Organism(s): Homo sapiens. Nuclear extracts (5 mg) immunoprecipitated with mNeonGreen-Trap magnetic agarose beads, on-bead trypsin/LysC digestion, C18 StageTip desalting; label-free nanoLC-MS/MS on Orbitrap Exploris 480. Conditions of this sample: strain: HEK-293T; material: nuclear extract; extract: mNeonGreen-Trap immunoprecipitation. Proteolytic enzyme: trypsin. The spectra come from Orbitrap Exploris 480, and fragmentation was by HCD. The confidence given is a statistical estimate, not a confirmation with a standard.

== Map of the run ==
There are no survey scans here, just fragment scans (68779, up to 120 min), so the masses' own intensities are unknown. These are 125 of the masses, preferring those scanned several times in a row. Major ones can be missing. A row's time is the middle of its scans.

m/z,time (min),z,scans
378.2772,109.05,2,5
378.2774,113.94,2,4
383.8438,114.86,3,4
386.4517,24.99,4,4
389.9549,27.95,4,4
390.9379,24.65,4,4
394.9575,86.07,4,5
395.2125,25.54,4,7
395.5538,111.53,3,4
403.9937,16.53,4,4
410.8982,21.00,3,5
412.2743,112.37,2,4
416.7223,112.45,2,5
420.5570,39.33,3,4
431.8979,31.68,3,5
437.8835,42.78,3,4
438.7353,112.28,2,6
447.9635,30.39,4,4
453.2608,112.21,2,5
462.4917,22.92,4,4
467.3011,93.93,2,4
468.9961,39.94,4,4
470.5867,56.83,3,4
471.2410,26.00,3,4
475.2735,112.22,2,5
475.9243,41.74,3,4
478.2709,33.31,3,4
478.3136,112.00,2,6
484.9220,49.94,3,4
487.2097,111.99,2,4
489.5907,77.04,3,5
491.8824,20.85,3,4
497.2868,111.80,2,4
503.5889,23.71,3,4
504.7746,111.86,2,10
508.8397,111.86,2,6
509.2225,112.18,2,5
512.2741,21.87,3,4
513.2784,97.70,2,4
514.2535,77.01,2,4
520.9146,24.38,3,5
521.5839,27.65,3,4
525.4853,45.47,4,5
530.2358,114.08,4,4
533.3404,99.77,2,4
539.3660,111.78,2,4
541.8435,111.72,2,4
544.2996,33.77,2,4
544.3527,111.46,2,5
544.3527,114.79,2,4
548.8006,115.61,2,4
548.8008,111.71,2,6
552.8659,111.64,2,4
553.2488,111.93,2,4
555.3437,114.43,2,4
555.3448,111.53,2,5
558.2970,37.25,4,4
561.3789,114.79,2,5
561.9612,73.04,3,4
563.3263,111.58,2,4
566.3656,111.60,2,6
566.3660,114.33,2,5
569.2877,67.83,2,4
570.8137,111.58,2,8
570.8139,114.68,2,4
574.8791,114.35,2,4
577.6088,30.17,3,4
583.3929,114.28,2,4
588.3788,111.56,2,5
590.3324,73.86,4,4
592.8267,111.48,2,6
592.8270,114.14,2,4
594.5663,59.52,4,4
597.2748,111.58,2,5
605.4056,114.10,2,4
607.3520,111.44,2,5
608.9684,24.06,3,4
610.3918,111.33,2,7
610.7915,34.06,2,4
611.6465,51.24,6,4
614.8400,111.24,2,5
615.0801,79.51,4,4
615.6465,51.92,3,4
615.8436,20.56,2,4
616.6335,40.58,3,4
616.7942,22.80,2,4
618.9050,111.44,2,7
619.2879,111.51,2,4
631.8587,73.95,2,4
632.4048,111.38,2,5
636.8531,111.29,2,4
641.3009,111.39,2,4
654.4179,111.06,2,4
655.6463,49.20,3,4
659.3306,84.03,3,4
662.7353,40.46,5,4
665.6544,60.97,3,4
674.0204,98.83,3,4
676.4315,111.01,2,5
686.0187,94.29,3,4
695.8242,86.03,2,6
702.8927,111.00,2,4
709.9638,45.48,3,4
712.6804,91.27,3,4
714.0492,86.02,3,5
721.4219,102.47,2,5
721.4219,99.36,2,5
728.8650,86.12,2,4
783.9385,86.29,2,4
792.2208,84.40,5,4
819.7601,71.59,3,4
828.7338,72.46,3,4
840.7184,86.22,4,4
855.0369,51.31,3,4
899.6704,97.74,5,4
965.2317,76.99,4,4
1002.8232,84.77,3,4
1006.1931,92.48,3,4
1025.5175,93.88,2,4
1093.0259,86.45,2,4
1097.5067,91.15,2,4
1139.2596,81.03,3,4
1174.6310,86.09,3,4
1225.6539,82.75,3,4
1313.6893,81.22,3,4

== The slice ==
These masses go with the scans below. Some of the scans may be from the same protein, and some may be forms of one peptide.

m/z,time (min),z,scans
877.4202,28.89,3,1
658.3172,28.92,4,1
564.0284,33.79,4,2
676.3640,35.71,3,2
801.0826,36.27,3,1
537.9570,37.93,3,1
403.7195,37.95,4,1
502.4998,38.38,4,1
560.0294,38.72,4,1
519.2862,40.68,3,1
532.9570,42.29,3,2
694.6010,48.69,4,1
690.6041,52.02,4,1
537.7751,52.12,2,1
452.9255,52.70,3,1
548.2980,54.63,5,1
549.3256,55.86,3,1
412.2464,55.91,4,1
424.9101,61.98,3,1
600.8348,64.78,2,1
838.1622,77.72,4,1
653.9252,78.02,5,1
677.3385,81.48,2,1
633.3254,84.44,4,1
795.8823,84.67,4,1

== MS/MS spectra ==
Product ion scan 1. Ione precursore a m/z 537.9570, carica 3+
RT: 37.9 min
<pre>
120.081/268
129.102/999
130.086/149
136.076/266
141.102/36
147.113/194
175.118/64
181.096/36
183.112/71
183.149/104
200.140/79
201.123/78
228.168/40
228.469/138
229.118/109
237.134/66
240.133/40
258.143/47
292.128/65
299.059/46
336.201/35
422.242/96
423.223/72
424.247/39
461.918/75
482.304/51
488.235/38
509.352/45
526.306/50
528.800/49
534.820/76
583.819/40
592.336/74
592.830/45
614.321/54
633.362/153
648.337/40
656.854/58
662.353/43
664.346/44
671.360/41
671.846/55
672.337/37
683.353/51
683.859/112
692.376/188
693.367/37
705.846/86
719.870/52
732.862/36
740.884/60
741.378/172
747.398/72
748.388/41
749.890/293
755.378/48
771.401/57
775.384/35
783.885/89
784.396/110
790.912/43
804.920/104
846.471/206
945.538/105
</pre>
Matched peaks: 749.890: y13++, 692.376: y12++, 741.378: y13-NH3++, 683.859: y12-NH3++, 229.118: b2, 201.123: a2, 534.820: y9++, 461.918: y12+++, 592.336: y10++, 175.118: y1, 740.884: y13-H2O++, 656.854: y11++, 526.306: y9-NH3++, 258.143: internal-IGS, 583.819: y10-NH3++, 648.337: y11-NH3++, 240.133: internal-IGS-H2O
Candidates:
1) LDAEDVIGSRRQPR - good
Protein: Proliferation marker protein Ki-67 (MKI67, P46013)

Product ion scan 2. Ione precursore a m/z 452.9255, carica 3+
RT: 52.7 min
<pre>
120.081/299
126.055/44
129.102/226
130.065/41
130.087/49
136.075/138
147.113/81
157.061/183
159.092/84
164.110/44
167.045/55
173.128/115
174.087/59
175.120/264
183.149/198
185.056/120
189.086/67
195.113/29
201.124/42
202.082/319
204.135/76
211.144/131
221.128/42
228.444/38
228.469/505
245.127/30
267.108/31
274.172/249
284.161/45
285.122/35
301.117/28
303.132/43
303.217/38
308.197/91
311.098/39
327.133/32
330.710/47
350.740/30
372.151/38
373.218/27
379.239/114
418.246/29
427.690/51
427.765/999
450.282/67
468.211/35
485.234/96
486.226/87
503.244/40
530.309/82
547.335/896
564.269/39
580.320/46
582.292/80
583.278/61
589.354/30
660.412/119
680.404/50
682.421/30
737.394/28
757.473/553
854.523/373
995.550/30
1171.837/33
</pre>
Matched peaks: 427.765: y7++, 547.335: y4, 757.473: y6, 854.523: y7, 202.082: b2, 120.081: immonium F, 175.120: y1, 274.172: y4++, 183.149: internal-LP-CO, 211.144: internal-LP, 185.056: b2-NH3, 660.412: y5, 173.128: internal-SL-CO, 379.239: y6++, 485.234: b5-H2O, 308.197: internal-LPP, 486.226: b5-NH3, 530.309: y4-NH3, 582.292: b6-H2O, 189.086: internal-TS, 450.282: y3, 583.278: b6-NH3, 174.087: a2, 330.710: y5++, 303.132: b3, 201.124: internal-SL, 503.244: b5, 303.217: y2, 372.151: b4-H2O, 285.122: b3-H2O, 245.127: internal-PF, 195.113: internal-PP
Candidates:
1) SNTSLPPLPFKR - firm
Protein: Proliferation marker protein Ki-67 (MKI67, P46013)

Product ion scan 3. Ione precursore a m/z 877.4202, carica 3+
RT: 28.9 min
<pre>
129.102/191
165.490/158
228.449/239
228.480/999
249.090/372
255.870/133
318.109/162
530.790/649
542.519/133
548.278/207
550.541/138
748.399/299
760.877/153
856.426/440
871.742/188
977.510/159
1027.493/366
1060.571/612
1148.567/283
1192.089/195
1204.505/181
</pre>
Matched peaks: 530.790: y10++, 1060.571: y10, 249.090: b2, 748.399: y7, 548.278: y5, 871.742: parent-NH3+++, 318.109: b3-H2O, 760.877: y14++
Candidates:
1) M(ox)TSLETKTSDTETEPSKTVSTANR - tentative
Protein: Proliferation marker protein Ki-67 (MKI67, P46013), if the peptide is right

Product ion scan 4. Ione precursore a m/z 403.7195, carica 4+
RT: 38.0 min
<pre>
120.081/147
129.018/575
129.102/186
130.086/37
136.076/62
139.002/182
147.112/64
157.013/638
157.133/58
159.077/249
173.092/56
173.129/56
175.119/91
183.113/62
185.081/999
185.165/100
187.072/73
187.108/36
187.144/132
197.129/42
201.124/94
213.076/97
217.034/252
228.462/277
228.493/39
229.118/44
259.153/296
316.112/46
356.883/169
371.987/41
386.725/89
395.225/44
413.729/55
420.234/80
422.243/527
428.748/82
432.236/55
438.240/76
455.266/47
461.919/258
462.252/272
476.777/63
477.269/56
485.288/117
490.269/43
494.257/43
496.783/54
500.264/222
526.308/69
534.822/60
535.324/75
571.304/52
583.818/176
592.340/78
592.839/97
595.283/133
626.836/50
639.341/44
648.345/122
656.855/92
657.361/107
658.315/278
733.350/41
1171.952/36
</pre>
The same neutral mass as scan 1, in a different charge state and at about the same time. Shared peaks include scan 1's b2, y1, y9++, y10++, y11++ and y12+++.
Matched peaks: 462.252: y12+++ iso1, 461.919: y12+++, 500.264: y13+++, 583.818: y10-NH3++, 356.883: y9+++, 648.345: y11-NH3++, 485.288: y8++, 657.361: y11++ iso1, 592.839: y10++ iso1, 201.124: a2, 656.855: y11++, 175.119: y1, 428.748: y7++, 420.234: y7-NH3++, 592.340: y10++, 438.240: y11+++, 535.324: y9++ iso1, 526.308: y9-NH3++, 476.777: y8-NH3++, 534.822: y9++, 316.112: internal-DAE, 395.225: y10+++, 229.118: b2
Candidates:
1) LDAEDVIGSRRQPR - firm
Protein: Proliferation marker protein Ki-67 (MKI67, P46013)

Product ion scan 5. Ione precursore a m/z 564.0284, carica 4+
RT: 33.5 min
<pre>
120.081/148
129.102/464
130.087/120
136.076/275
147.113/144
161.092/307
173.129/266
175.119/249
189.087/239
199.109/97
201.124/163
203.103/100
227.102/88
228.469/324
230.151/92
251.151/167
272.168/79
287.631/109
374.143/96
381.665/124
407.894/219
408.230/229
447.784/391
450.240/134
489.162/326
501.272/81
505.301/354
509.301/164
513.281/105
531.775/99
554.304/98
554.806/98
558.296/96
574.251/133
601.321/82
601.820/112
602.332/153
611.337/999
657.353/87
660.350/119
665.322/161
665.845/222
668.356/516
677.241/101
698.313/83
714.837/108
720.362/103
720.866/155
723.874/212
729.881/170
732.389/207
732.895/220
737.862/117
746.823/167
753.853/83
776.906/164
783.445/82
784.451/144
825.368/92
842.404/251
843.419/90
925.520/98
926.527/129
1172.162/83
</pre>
Matched peaks: 611.337: y11++, 668.356: y12++, 447.784: y8++, 505.301: y9++, 489.162: internal-PEM(ox)D, 161.092: a2, 175.119: y1, 189.087: b2, 408.230: y11+++ iso1, 732.895: y13++ iso1, 407.894: y11+++, 723.874: y13-NH3++, 732.389: y13++, 602.332: y11-H2O++, 677.241: b6, 554.806: y10-NH3++ iso1, 554.304: y10-NH3++, 272.168: y2
Candidates:
1) TSPEM(ox)DIQNPDDGARKPIPR - good
Protein: Proliferation marker protein Ki-67 (MKI67, P46013)

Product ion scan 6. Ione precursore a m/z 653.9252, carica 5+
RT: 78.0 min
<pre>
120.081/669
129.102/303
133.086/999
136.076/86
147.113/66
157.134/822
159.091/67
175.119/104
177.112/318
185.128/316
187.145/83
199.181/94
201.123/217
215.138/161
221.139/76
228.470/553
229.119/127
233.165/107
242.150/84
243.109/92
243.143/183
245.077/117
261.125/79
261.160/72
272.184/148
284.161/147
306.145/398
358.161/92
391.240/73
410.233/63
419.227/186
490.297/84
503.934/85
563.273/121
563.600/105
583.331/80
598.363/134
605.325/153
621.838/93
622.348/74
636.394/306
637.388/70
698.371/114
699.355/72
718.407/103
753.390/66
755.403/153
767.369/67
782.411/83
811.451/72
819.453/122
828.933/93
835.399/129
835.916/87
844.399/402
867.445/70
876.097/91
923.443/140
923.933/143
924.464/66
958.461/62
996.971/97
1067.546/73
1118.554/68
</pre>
Matched peaks: 157.134: a2, 120.081: immonium F, 844.399: y15++, 306.145: internal-FSA, 185.128: b2, 129.102: y1-H2O, 419.227: internal-LFSA, 605.325: y5, 923.443: y17++, 835.399: y15-H2O++, 819.453: y7, 563.273: y15+++, 718.407: y6, 996.971: y18++, 358.161: internal-LED, 490.297: y4, 767.369: y13++, 147.113: y1, 410.233: y7++
Candidates:
1) ALEDLVDFKELFSAPGHTEESMTIDKNTK - good
Protein: Proliferation marker protein Ki-67 (MKI67, P46013)

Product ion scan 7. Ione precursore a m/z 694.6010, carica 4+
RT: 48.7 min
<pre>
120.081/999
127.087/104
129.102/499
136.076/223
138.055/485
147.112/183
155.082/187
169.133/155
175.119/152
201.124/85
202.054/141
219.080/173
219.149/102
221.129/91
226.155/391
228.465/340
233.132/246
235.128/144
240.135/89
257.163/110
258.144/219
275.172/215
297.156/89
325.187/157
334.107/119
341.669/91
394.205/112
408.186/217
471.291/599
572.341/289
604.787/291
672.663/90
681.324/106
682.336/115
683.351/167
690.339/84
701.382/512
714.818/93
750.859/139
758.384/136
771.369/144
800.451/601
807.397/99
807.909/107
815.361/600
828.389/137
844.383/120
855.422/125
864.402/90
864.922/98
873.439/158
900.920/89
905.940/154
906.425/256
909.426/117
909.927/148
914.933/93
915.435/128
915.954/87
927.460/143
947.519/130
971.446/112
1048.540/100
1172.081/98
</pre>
Matched peaks: 120.081: immonium F, 800.451: y7, 471.291: y4, 701.382: y6, 129.102: y1-H2O, 226.155: internal-PK, 572.341: y5, 906.425: b17-NH3++, 258.144: y2-NH3, 275.172: y2, 155.082: b2-CH4SO, 147.112: y1, 219.080: b2, 325.187: internal-PVQ, 905.940: b17-H2O++, 927.460: b9, 750.859: b14++, 828.389: b8, 947.519: y8, 915.435: b17++ iso1, 855.422: b16-H2O++, 334.107: b3, 257.163: y2-H2O, 807.397: b15++, 914.933: b17++, 915.954: y16-H2O++, 690.339: parent-NH3++++
Candidates:
1) AM(ox)DTPKPAVSDEKNINTFVETPVQK - firm
Protein: Proliferation marker protein Ki-67 (MKI67, P46013)

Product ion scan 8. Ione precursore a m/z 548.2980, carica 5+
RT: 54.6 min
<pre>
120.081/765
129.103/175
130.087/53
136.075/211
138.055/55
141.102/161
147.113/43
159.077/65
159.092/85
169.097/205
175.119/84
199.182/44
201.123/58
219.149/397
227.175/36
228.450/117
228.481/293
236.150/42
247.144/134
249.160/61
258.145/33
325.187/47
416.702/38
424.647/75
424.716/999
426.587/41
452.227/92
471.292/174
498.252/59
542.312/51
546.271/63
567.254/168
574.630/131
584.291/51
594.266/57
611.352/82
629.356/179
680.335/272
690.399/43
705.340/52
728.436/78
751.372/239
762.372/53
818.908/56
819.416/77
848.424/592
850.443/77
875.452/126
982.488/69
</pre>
Matched peaks: 424.716: b8-H2O++, 120.081: immonium F, 848.424: b8-H2O, 219.149: internal-FV-CO, 629.356: y6, 129.103: y1-H2O, 471.292: y4, 247.144: internal-FV, 875.452: b16++, 611.352: y6-H2O, 728.436: y7, 819.416: b15++ iso1, 159.077: internal-GT, 546.271: b15+++, 818.908: b15++, 762.372: b14++, 130.087: y1-NH3, 325.187: internal-PVQ, 199.182: internal-II-CO, 147.113: y1, 236.150: y4++, 227.175: internal-II, 258.145: y2-NH3
Candidates:
1) AM(ox)HTPKPSVGEEKDIIIFVGTPVQK - good
Protein: Proliferation marker protein Ki-67 (MKI67, P46013)

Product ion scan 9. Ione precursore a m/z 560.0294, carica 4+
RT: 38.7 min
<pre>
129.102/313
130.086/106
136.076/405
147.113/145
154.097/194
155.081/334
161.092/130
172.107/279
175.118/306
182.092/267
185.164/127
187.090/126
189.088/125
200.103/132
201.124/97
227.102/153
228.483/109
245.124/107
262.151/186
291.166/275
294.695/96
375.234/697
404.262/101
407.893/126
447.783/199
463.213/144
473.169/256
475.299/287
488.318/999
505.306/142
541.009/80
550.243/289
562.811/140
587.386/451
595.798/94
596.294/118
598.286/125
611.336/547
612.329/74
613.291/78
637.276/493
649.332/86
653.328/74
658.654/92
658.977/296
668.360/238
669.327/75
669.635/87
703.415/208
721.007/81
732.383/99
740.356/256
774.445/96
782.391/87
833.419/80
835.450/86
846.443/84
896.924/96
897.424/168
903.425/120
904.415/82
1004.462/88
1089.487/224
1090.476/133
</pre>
Relative to scan 5, this peptide measures about 16.00 Da lighter. Shared peaks include scan 5's b2, y1, y8++, y11++, y11+++, y12++ and y13++.
Matched peaks: 611.336: y11++, 175.118: y1, 668.360: y12++, 447.783: y8++, 562.811: y10++, 161.092: a2, 407.893: y11+++, 189.088: b2, 732.383: y13++, 846.443: y15++
Candidates:
1) TSPEMDIQNPDDGARKPIPR - good
Protein: Proliferation marker protein Ki-67 (MKI67, P46013)

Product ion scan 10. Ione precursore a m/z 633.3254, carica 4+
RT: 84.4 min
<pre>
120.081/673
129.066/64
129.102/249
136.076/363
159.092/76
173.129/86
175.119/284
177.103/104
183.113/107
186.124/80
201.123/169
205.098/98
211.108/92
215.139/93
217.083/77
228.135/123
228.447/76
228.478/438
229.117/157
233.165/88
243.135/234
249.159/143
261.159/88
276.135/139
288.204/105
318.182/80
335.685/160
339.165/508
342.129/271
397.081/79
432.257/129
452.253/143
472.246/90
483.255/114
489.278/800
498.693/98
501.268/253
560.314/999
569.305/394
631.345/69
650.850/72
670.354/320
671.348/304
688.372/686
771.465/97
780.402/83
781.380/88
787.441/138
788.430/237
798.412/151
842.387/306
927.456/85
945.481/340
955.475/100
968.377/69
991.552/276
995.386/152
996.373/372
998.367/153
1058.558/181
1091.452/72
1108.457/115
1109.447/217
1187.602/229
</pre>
Matched peaks: 120.081: immonium F, 569.305: y5, 945.481: y8, 670.354: y6, 842.387: b8, 342.129: internal-PED, 501.268: b5, 129.102: y1-H2O, 1187.602: y10, 1058.558: y9, 335.685: y6++, 798.412: y7, 276.135: internal-AGF, 483.255: y12+++, 955.475: b9, 472.246: y4, 781.380: y7-NH3, 780.402: y7-H2O, 186.124: b2, 318.182: internal-GFI, 650.850: y11++
Candidates:
1) GKSEVPEDLAGFIELFQTPSHTK - firm
Protein: Proliferation marker protein Ki-67 (MKI67, P46013)

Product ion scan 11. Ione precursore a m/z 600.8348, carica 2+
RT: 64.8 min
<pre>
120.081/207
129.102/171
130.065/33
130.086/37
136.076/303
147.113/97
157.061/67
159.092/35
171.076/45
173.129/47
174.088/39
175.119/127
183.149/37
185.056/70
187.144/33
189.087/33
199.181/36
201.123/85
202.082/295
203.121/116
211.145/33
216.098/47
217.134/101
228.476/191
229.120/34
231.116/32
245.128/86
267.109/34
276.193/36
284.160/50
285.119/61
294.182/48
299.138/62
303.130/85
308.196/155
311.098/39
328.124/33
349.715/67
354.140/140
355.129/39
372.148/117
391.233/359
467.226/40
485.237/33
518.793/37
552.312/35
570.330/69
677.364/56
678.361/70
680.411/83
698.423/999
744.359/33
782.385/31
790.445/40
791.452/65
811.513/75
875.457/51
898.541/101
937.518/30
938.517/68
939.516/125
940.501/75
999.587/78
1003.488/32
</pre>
Compared with scan 2, this peptide measures about 156.10 Da lighter. The peaks in common include scan 2's b2 and b3. Shifted by that mass, divided by the ion's charge: scan 2's y2 to 147.113 (y1 here), y3 to 294.182 (y2 here), y4 to 391.233 (y3 here), y7 to 698.423 (y6 here), y7++ to 349.715 (y6++ here).
Matched peaks: 698.423: y6, 391.233: y3, 202.082: b2, 120.081: immonium F, 129.102: y1-H2O, 308.196: internal-LPP, 372.148: b4-H2O, 217.134: internal-PF-CO, 898.541: y8, 147.113: y1, 245.128: internal-PF, 201.123: internal-SL, 303.130: b3, 999.587: y9, 811.513: y7, 185.056: b2-NH3, 349.715: y6++, 285.119: b3-H2O, 294.182: y2, 173.129: internal-SL-CO, 216.098: internal-NT, 171.076: internal-TS-H2O, 174.088: a2, 130.086: y1-NH3, 183.149: internal-LP-CO, 485.237: b5-H2O, 211.145: internal-LP, 189.087: internal-TS
Candidates:
1) SNTSLPPLPFK - firm
Protein: Proliferation marker protein Ki-67 (MKI67, P46013)

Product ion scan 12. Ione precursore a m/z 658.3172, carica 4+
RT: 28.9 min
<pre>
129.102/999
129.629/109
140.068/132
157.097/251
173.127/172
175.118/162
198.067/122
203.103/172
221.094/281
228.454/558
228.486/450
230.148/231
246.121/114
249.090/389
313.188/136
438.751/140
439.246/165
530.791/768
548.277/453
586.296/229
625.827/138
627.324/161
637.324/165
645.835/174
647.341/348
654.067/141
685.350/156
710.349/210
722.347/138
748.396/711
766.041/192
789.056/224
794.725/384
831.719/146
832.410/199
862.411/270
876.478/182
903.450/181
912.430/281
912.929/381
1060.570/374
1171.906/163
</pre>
Matched peaks: 530.791: y10++, 748.396: y7, 548.277: y5, 249.090: b2, 794.725: y22+++, 912.929: y17++ iso1, 1060.570: y10, 647.341: y6, 912.430: y17++, 221.094: a2, 230.148: internal-TK, 586.296: y11-H2O++, 710.349: y13++, 876.478: y8, 645.835: y12++, 637.324: y12-NH3++, 175.118: y1, 654.067: parent-NH3++++, 438.751: y8++, 313.188: internal-PSK
Candidates:
1) M(ox)TSLETKTSDTETEPSKTVSTANR - good
Protein: Proliferation marker protein Ki-67 (MKI67, P46013)

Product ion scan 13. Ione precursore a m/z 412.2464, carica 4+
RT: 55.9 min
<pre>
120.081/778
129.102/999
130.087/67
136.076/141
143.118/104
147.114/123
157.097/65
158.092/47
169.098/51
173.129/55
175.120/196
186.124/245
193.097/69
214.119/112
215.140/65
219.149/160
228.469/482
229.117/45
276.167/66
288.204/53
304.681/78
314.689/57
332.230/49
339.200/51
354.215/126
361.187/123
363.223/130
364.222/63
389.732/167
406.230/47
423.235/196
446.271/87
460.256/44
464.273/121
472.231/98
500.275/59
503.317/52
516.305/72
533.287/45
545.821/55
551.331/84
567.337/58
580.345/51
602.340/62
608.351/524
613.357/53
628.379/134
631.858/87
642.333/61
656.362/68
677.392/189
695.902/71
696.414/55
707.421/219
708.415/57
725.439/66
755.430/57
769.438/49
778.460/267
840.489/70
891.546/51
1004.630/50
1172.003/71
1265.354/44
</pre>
Matched peaks: 129.102: a2, 120.081: immonium F, 608.351: y5, 778.460: y7, 186.124: internal-GK, 707.421: y6, 423.235: y3, 175.120: y1, 677.392: b13-NH3++, 389.732: y7++, 354.215: y6++, 464.273: y12+++, 446.271: y8++, 631.858: y11++, 551.331: y4, 304.681: y5++, 516.305: y14+++, 695.902: y12++, 276.167: y2, 157.097: b2, 500.275: internal-KEEL, 567.337: y10++, 755.430: b7, 891.546: y8, 1004.630: y9, 158.092: y1-NH3
Candidates:
1) VGVKEELLAVGKFTR - firm
Protein: Proliferation marker protein Ki-67 (MKI67, P46013)

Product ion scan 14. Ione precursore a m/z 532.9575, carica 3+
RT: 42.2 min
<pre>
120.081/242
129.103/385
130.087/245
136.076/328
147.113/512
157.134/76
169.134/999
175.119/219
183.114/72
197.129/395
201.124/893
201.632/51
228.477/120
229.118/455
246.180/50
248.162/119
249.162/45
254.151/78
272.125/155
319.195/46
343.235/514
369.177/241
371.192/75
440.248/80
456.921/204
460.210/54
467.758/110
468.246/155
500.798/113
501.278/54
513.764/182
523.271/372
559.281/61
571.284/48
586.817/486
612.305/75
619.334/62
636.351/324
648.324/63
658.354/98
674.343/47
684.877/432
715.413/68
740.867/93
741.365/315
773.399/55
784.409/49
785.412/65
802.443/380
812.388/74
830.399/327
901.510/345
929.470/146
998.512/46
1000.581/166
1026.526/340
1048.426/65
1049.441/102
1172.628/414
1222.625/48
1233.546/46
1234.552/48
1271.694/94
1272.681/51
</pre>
Matched peaks: 169.134: internal-PV-CO, 201.124: a2, 343.235: y3, 147.113: y1, 586.817: y11++, 229.118: b2, 684.877: y13++, 1172.628: y11, 197.129: internal-PV, 129.103: y1-H2O, 802.443: y7, 901.510: y8, 636.351: y12++, 130.087: y1-NH3, 369.177: internal-PVGD, 456.921: y13+++, 1000.581: y9, 272.125: internal-VGD, 468.246: internal-PVGDV, 500.798: y9++, 1271.694: y12, 440.248: y4-H2O, 254.151: internal-PVG, 371.192: internal-VGDV, 715.413: y6, 785.412: y7-NH3, 246.180: y2
Candidates:
1) VEPVGDVVSTRDPVK - firm
Protein: Proliferation marker protein Ki-67 (MKI67, P46013)

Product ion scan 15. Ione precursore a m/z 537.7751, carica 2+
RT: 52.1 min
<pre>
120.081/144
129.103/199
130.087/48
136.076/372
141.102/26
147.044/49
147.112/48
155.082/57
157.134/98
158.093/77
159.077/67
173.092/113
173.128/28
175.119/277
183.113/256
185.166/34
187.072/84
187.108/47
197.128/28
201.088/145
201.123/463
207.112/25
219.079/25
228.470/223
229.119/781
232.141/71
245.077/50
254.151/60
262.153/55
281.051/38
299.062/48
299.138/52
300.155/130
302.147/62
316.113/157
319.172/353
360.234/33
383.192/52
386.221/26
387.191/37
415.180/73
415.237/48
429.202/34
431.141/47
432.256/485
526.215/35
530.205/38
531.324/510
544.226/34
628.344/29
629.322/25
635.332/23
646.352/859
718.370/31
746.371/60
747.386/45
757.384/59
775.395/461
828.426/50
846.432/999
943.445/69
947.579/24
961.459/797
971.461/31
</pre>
Matched peaks: 846.432: y8, 646.352: y6, 961.459: y9, 229.119: b2, 531.324: y5, 432.256: y4, 201.123: a2, 775.395: y7, 319.172: y3, 175.119: y1, 316.113: internal-DAE, 201.088: internal-AE, 300.155: b3, 173.092: internal-AE-CO, 187.072: internal-DA, 158.093: y1-NH3, 415.180: internal-AEDV, 943.445: y9-H2O, 159.077: internal-DA-CO, 302.147: y3-NH3, 757.384: y7-H2O, 262.153: y2, 828.426: y8-H2O, 245.077: internal-ED, 431.141: internal-DAED, 526.215: b5-H2O, 544.226: b5, 429.202: b4, 628.344: y6-H2O, 629.322: y6-NH3
Candidates:
1) LDAEDVIGSR - firm
Protein: Proliferation marker protein Ki-67 (MKI67, P46013)

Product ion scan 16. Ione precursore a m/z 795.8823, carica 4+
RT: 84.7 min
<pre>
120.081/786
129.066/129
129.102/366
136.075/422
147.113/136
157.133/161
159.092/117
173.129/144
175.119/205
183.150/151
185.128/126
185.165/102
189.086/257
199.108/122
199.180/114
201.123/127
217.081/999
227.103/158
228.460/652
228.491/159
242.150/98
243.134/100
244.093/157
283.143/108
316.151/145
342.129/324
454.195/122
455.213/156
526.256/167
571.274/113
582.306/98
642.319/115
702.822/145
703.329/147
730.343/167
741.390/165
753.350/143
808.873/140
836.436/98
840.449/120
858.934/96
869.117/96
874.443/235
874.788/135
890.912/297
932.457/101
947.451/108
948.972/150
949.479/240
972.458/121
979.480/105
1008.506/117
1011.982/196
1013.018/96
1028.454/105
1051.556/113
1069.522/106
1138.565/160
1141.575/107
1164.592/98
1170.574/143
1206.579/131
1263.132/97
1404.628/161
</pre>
Matched peaks: 217.081: b2, 120.081: immonium F, 129.102: y1-H2O, 342.129: internal-PED, 890.912: y15++, 189.086: a2, 1011.982: y17++, 1404.628: y12, 1138.565: y20-CH4SO++, 455.213: internal-EVPE, 703.329: y12++ iso1, 316.151: b3, 702.822: y12++, 753.350: y13++, 1170.574: y20++, 808.873: y14-NH3++, 147.113: y1, 947.451: y16++, 242.150: internal-LAG, 1263.132: b23-H2O++
Candidates:
1) SEVPEDLAGFIELFQTPSHTKESM(ox)TNEK - good
Protein: Proliferation marker protein Ki-67 (MKI67, P46013)

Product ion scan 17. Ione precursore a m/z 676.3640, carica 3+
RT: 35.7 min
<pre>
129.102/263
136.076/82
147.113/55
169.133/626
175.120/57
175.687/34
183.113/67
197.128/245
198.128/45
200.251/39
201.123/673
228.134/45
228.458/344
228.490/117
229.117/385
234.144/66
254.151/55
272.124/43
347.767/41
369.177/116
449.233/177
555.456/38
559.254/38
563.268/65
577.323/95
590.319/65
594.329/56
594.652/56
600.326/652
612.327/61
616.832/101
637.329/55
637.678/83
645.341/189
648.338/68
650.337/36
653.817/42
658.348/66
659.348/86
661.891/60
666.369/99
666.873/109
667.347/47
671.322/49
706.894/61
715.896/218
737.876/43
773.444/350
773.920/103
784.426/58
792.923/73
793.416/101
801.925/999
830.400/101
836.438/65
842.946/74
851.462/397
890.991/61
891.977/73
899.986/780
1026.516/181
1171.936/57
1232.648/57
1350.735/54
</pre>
Relative to scan 14, this peptide measures about 430.22 Da heavier. Shared peaks include that scan's b2 and y1. Moved by the same mass, divided by the ion's charge: scan 14's y3 to 773.444 (y7 here), y7 to 1232.648 (y11 here), y9++ to 715.896 (y13++ here), y11++ to 801.925 (y15++ here), y12++ to 851.462 (y16++ here).
Matched peaks: 801.925: y15++, 899.986: y17++, 201.123: a2, 600.326: y17+++, 169.133: internal-PV-CO, 851.462: y16++, 229.117: b2, 773.444: y7, 129.102: y1-H2O, 197.128: internal-PV, 715.896: y13++, 449.233: y4, 369.177: internal-PVGD, 666.873: y12++ iso1, 616.832: y11++, 793.416: y15-NH3++, 666.369: y12++, 577.323: y5, 842.946: y16-NH3++, 792.923: y15-H2O++, 234.144: y2, 706.894: y13-H2O++, 890.991: y17-H2O++, 1232.648: y11, 254.151: internal-PVG, 147.113: y1, 667.347: b13-H2O++, 198.128: internal-PV iso1, 272.124: internal-VGD
Candidates:
1) VEPVGDVVSTRDPVKSQSK - firm
Protein: Proliferation marker protein Ki-67 (MKI67, P46013)

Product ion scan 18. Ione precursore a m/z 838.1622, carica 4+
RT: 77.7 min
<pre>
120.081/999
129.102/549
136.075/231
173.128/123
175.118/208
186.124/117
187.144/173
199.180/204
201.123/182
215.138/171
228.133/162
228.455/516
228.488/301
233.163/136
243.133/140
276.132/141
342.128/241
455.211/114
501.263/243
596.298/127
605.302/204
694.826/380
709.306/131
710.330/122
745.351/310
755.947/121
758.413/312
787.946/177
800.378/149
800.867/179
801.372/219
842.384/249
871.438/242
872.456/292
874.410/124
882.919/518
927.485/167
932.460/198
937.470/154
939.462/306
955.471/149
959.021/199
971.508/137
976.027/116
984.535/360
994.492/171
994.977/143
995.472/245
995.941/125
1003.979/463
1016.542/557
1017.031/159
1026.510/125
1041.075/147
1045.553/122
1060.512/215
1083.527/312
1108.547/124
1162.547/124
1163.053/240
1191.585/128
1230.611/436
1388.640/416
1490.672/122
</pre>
Against scan 10, this peptide measures about 819.35 Da heavier. Recurring here: that scan's b2, b5, b8 and b9. Moved by the same mass, divided by the ion's charge: scan 10's y5 to 1388.640 (y12 here), y6++ to 745.351 (y13++ here), y11++ to 1060.512 (y18++ here).
Matched peaks: 120.081: immonium F, 129.102: y1-H2O, 882.919: y15++, 1003.979: y17++, 1230.611: b12, 1388.640: y12, 694.826: y12++, 1083.527: b11, 745.351: y13++, 939.462: y16++, 842.384: b8, 995.472: y17-NH3++, 501.263: b5, 342.128: internal-PED, 1163.053: y20++ iso1, 801.372: y14-NH3++ iso1, 1060.512: y18++, 800.867: y14-NH3++, 215.138: internal-IE-CO, 937.470: b9-H2O, 800.378: y14-H2O++, 955.471: b9, 994.977: y17-H2O++, 276.132: internal-FQ, 243.133: internal-IE, 709.306: y6, 1026.510: b10, 874.410: y15-NH3++, 1162.547: y20++, 710.330: b7-NH3, 186.124: b2, 455.211: internal-EVPE
Candidates:
1) GKSEVPEDLAGFIELFQTPSHTKESMTNEK - good
Protein: Proliferation marker protein Ki-67 (MKI67, P46013)

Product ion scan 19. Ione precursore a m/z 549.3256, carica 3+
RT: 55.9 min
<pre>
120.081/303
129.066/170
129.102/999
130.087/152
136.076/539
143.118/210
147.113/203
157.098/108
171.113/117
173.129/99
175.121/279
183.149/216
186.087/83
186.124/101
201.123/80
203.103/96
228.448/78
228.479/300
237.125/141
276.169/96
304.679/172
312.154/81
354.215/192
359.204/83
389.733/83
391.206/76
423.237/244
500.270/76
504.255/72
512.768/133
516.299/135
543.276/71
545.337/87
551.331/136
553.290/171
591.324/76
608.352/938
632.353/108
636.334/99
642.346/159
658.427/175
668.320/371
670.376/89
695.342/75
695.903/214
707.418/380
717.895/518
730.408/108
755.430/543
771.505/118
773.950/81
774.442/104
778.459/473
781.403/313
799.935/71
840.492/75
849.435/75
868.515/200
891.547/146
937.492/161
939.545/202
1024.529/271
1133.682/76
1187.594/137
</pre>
Same neutral mass as scan 13, at another charge and at about the same time. The peaks in common include scan 13's y5, y5++, y6, y6++, y7, y7++, y8 and y12++.
Matched peaks: 129.102: a2, 608.352: y5, 755.430: b7, 778.459: y7, 707.418: y6, 120.081: immonium F, 175.121: y1, 423.237: y3, 695.903: y12++, 143.118: internal-AV-CO, 939.545: b9, 868.515: b8, 354.215: y6++, 304.679: y5++, 642.346: b6, 891.547: y8, 551.331: y4, 171.113: internal-AV, 157.098: b2, 186.124: internal-GK, 276.169: y2, 389.733: y7++, 773.950: y14++, 500.270: internal-KEEL, 1133.682: y10, 591.324: y5-NH3
Candidates:
1) VGVKEELLAVGKFTR - firm
Protein: Proliferation marker protein Ki-67 (MKI67, P46013)
Another precursor seems to contribute: AGQTTYSGVIDCFRK [z=3] - 129.066: b2, 147.113: y1, 553.290: y4, 668.320: y5, 781.403: y6, 937.492: y8, 1024.529: y9, 1187.594: y10

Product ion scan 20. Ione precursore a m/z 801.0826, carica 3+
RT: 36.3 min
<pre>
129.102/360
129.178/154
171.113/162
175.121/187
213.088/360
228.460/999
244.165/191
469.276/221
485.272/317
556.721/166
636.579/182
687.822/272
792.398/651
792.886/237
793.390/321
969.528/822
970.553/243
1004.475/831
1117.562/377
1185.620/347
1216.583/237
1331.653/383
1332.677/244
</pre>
Matched peaks: 1004.475: b9, 969.528: y9, 792.398: b7, 1331.653: b12, 1117.562: b10, 213.088: internal-PD, 129.102: y1-H2O, 1185.620: y11, 485.272: y9++, 469.276: y4, 244.165: y2
Candidates:
1) VSYRASQPDLVDTPTSSKPQPK - good
Protein: Proliferation marker protein Ki-67 (MKI67, P46013)

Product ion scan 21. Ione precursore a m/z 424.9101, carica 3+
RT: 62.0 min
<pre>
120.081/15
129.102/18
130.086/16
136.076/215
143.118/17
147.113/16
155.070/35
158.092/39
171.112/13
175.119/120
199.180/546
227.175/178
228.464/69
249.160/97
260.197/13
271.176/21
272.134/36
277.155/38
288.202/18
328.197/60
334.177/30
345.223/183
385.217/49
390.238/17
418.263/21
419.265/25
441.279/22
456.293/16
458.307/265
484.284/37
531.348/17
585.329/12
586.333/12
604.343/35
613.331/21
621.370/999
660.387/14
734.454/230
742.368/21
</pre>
Matched peaks: 385.217: b3, 484.284: b4, 272.134: b2, 418.263: y4, 613.331: b5, 742.368: b6, 129.102: y1-H2O, 531.348: y5, 147.113: y1, 456.293: a4, 130.086: y1-NH3, 660.387: y6, 260.197: y2, 585.329: a5
Candidates:
1) RDIVEELSALK - good
Protein: Proliferation marker protein Ki-67 (MKI67, P46013)

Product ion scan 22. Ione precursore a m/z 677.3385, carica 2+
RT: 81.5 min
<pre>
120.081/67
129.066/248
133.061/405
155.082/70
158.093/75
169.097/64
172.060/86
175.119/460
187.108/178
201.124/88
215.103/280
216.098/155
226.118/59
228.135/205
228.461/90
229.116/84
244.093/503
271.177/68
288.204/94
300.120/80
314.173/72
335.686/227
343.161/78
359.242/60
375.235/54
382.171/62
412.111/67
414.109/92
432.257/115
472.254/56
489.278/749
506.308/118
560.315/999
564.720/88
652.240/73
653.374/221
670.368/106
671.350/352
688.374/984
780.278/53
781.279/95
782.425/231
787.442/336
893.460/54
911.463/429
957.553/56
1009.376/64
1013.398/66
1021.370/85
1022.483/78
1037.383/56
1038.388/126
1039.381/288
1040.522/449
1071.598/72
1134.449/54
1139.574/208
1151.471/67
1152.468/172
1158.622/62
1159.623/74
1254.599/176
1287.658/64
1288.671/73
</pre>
Matched peaks: 489.278: y4-NH3, 175.119: y1, 911.463: y7, 215.103: b2, 782.425: y6, 653.374: y5, 1139.574: y9, 187.108: a2, 1254.599: y10, 506.308: y4, 288.204: y2, 1022.483: y8-H2O, 158.093: y1-NH3, 314.173: b3, 271.177: y2-NH3, 120.081: immonium F, 359.242: y3, 893.460: y7-H2O
Candidates:
1) VDVEEEFFALR - firm
Protein: Proliferation marker protein Ki-67 (MKI67, P46013)

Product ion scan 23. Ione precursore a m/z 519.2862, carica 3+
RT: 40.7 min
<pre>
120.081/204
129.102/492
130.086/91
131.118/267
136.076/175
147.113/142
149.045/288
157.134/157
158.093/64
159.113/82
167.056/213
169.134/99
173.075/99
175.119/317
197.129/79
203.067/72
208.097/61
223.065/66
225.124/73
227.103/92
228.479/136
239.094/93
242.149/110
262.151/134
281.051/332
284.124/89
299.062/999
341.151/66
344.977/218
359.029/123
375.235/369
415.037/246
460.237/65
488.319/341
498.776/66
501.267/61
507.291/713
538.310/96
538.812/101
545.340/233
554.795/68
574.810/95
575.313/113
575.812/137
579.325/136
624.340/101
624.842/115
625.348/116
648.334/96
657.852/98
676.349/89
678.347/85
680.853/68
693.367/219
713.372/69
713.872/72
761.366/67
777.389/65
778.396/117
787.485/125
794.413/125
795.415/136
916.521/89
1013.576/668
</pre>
Matched peaks: 507.291: y9++, 1013.576: y9, 375.235: y3, 488.319: y4, 175.119: y1, 545.340: y5, 787.485: y7, 242.149: b2, 657.852: y12++, 916.521: y8, 225.124: b2-NH3, 713.872: y13-NH3++ iso1, 713.372: y13-NH3++, 498.776: y9-NH3++, 158.093: y1-NH3
Candidates:
1) LQDSVPENKGISLR - firm
Protein: Proliferation marker protein Ki-67 (MKI67, P46013)

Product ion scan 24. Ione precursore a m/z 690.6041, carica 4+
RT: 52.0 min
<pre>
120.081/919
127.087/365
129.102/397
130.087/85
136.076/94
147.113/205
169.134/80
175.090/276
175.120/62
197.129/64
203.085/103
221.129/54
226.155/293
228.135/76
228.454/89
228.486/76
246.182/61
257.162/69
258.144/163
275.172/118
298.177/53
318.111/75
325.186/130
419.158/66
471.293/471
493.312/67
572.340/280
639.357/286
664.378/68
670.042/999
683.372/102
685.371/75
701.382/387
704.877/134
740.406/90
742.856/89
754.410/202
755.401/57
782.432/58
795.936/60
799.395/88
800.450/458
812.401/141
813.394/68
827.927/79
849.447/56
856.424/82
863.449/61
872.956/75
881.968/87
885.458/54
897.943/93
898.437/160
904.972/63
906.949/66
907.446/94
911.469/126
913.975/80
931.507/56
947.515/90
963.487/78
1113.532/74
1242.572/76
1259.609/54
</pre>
Against scan 7, this peptide measures about 15.99 Da lighter. Shared peaks include that scan's y1, y2, y4, y5, y6, y7 and y8. Moved by the same mass, divided by the ion's charge: scan 7's b2 to 203.085, b3 to 318.111, b8 to 812.401, b9 to 911.469, b14++ to 742.856.
Matched peaks: 120.081: immonium F, 471.293: y4, 800.450: y7, 129.102: y1-H2O, 701.382: y6, 226.155: internal-PK, 572.340: y5, 175.090: a2, 147.113: y1, 258.144: y2-NH3, 898.437: b17-NH3++, 812.401: b8, 325.186: internal-PVQ, 911.469: b9, 275.172: y2, 203.085: b2, 683.372: y6-H2O, 907.446: b17++ iso1, 897.943: b17-H2O++, 947.515: y8, 742.856: b14++, 799.395: b15++, 130.087: y1-NH3, 856.424: b16++, 169.134: internal-PV-CO, 1242.572: b12, 228.135: internal-NI, 318.111: b3, 872.956: y15-NH3++, 1113.532: b11, 257.162: y2-H2O, 493.312: internal-PKPAV, 906.949: b17++, 419.158: b4, 197.129: internal-PV, 782.432: y7-H2O, 298.177: internal-TPV
Candidates:
1) AMDTPKPAVSDEKNINTFVETPVQK - firm
Protein: Proliferation marker protein Ki-67 (MKI67, P46013)

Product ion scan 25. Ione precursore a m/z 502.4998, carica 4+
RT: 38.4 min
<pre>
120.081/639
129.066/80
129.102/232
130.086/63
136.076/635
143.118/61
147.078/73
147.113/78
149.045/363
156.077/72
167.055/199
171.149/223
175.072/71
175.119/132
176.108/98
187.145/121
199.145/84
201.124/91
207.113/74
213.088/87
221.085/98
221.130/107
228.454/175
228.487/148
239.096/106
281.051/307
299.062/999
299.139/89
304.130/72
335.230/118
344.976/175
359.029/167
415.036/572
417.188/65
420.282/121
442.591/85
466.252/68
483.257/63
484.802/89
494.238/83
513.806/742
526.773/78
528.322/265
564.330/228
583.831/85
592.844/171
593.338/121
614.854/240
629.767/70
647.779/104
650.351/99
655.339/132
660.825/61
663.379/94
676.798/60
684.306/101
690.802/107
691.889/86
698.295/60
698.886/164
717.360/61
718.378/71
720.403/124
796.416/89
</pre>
Matched peaks: 120.081: immonium F, 528.322: y9++, 592.844: y10++, 698.886: y12++, 175.119: y1, 420.282: y7++, 335.230: y5++, 650.351: y11++, 484.802: y8++, 583.831: y10-H2O++, 147.078: a2, 304.130: b3-H2O, 175.072: b2, 466.252: y12+++
Candidates:
1) SSFSSDPDESEGIPLKRR - firm
Protein: a variant or close relative of Proliferation marker protein Ki-67 (MKI67, P46013)

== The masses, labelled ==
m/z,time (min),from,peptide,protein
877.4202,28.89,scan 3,M(ox)TSLETKTSDTETEPSKTVSTANR (uncertain),"MKI67, if the peptide is right"
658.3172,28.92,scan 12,M(ox)TSLETKTSDTETEPSKTVSTANR,MKI67
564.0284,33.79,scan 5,TSPEM(ox)DIQNPDDGARKPIPR,MKI67
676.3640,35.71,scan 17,VEPVGDVVSTRDPVKSQSK,MKI67
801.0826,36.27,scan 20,VSYRASQPDLVDTPTSSKPQPK,MKI67
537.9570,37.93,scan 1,LDAEDVIGSRRQPR,MKI67
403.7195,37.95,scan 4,LDAEDVIGSRRQPR,MKI67
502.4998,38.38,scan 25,SSFSSDPDESEGIPLKRR,a variant or close relative of MKI67
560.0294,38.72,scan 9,TSPEMDIQNPDDGARKPIPR,MKI67
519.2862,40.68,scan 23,LQDSVPENKGISLR,MKI67
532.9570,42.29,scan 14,VEPVGDVVSTRDPVK,MKI67
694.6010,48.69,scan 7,AM(ox)DTPKPAVSDEKNINTFVETPVQK,MKI67
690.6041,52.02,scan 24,AMDTPKPAVSDEKNINTFVETPVQK,MKI67
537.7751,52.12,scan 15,LDAEDVIGSR,MKI67
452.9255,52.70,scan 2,SNTSLPPLPFKR,MKI67
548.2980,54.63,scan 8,AM(ox)HTPKPSVGEEKDIIIFVGTPVQK,MKI67
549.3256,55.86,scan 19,VGVKEELLAVGKFTR,MKI67
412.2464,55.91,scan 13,VGVKEELLAVGKFTR,MKI67
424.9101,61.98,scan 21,RDIVEELSALK,MKI67
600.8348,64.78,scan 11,SNTSLPPLPFK,MKI67
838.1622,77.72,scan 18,GKSEVPEDLAGFIELFQTPSHTKESMTNEK,MKI67
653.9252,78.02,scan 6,ALEDLVDFKELFSAPGHTEESMTIDKNTK,MKI67
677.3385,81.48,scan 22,VDVEEEFFALR,MKI67
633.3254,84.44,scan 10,GKSEVPEDLAGFIELFQTPSHTK,MKI67
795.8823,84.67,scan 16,SEVPEDLAGFIELFQTPSHTKESM(ox)TNEK,MKI67

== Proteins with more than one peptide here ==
- Scans 1, 2, 4, 5, 6, 7, 8, 9, 10, 11, 12, 13, 14, 15, 16, 17, 18, 19, 20, 21, 22, 23, 24 and 25: 20 peptides of Proliferation marker protein Ki-67 (MKI67, P46013) or of its close relatives. Scan 3 may belong here too.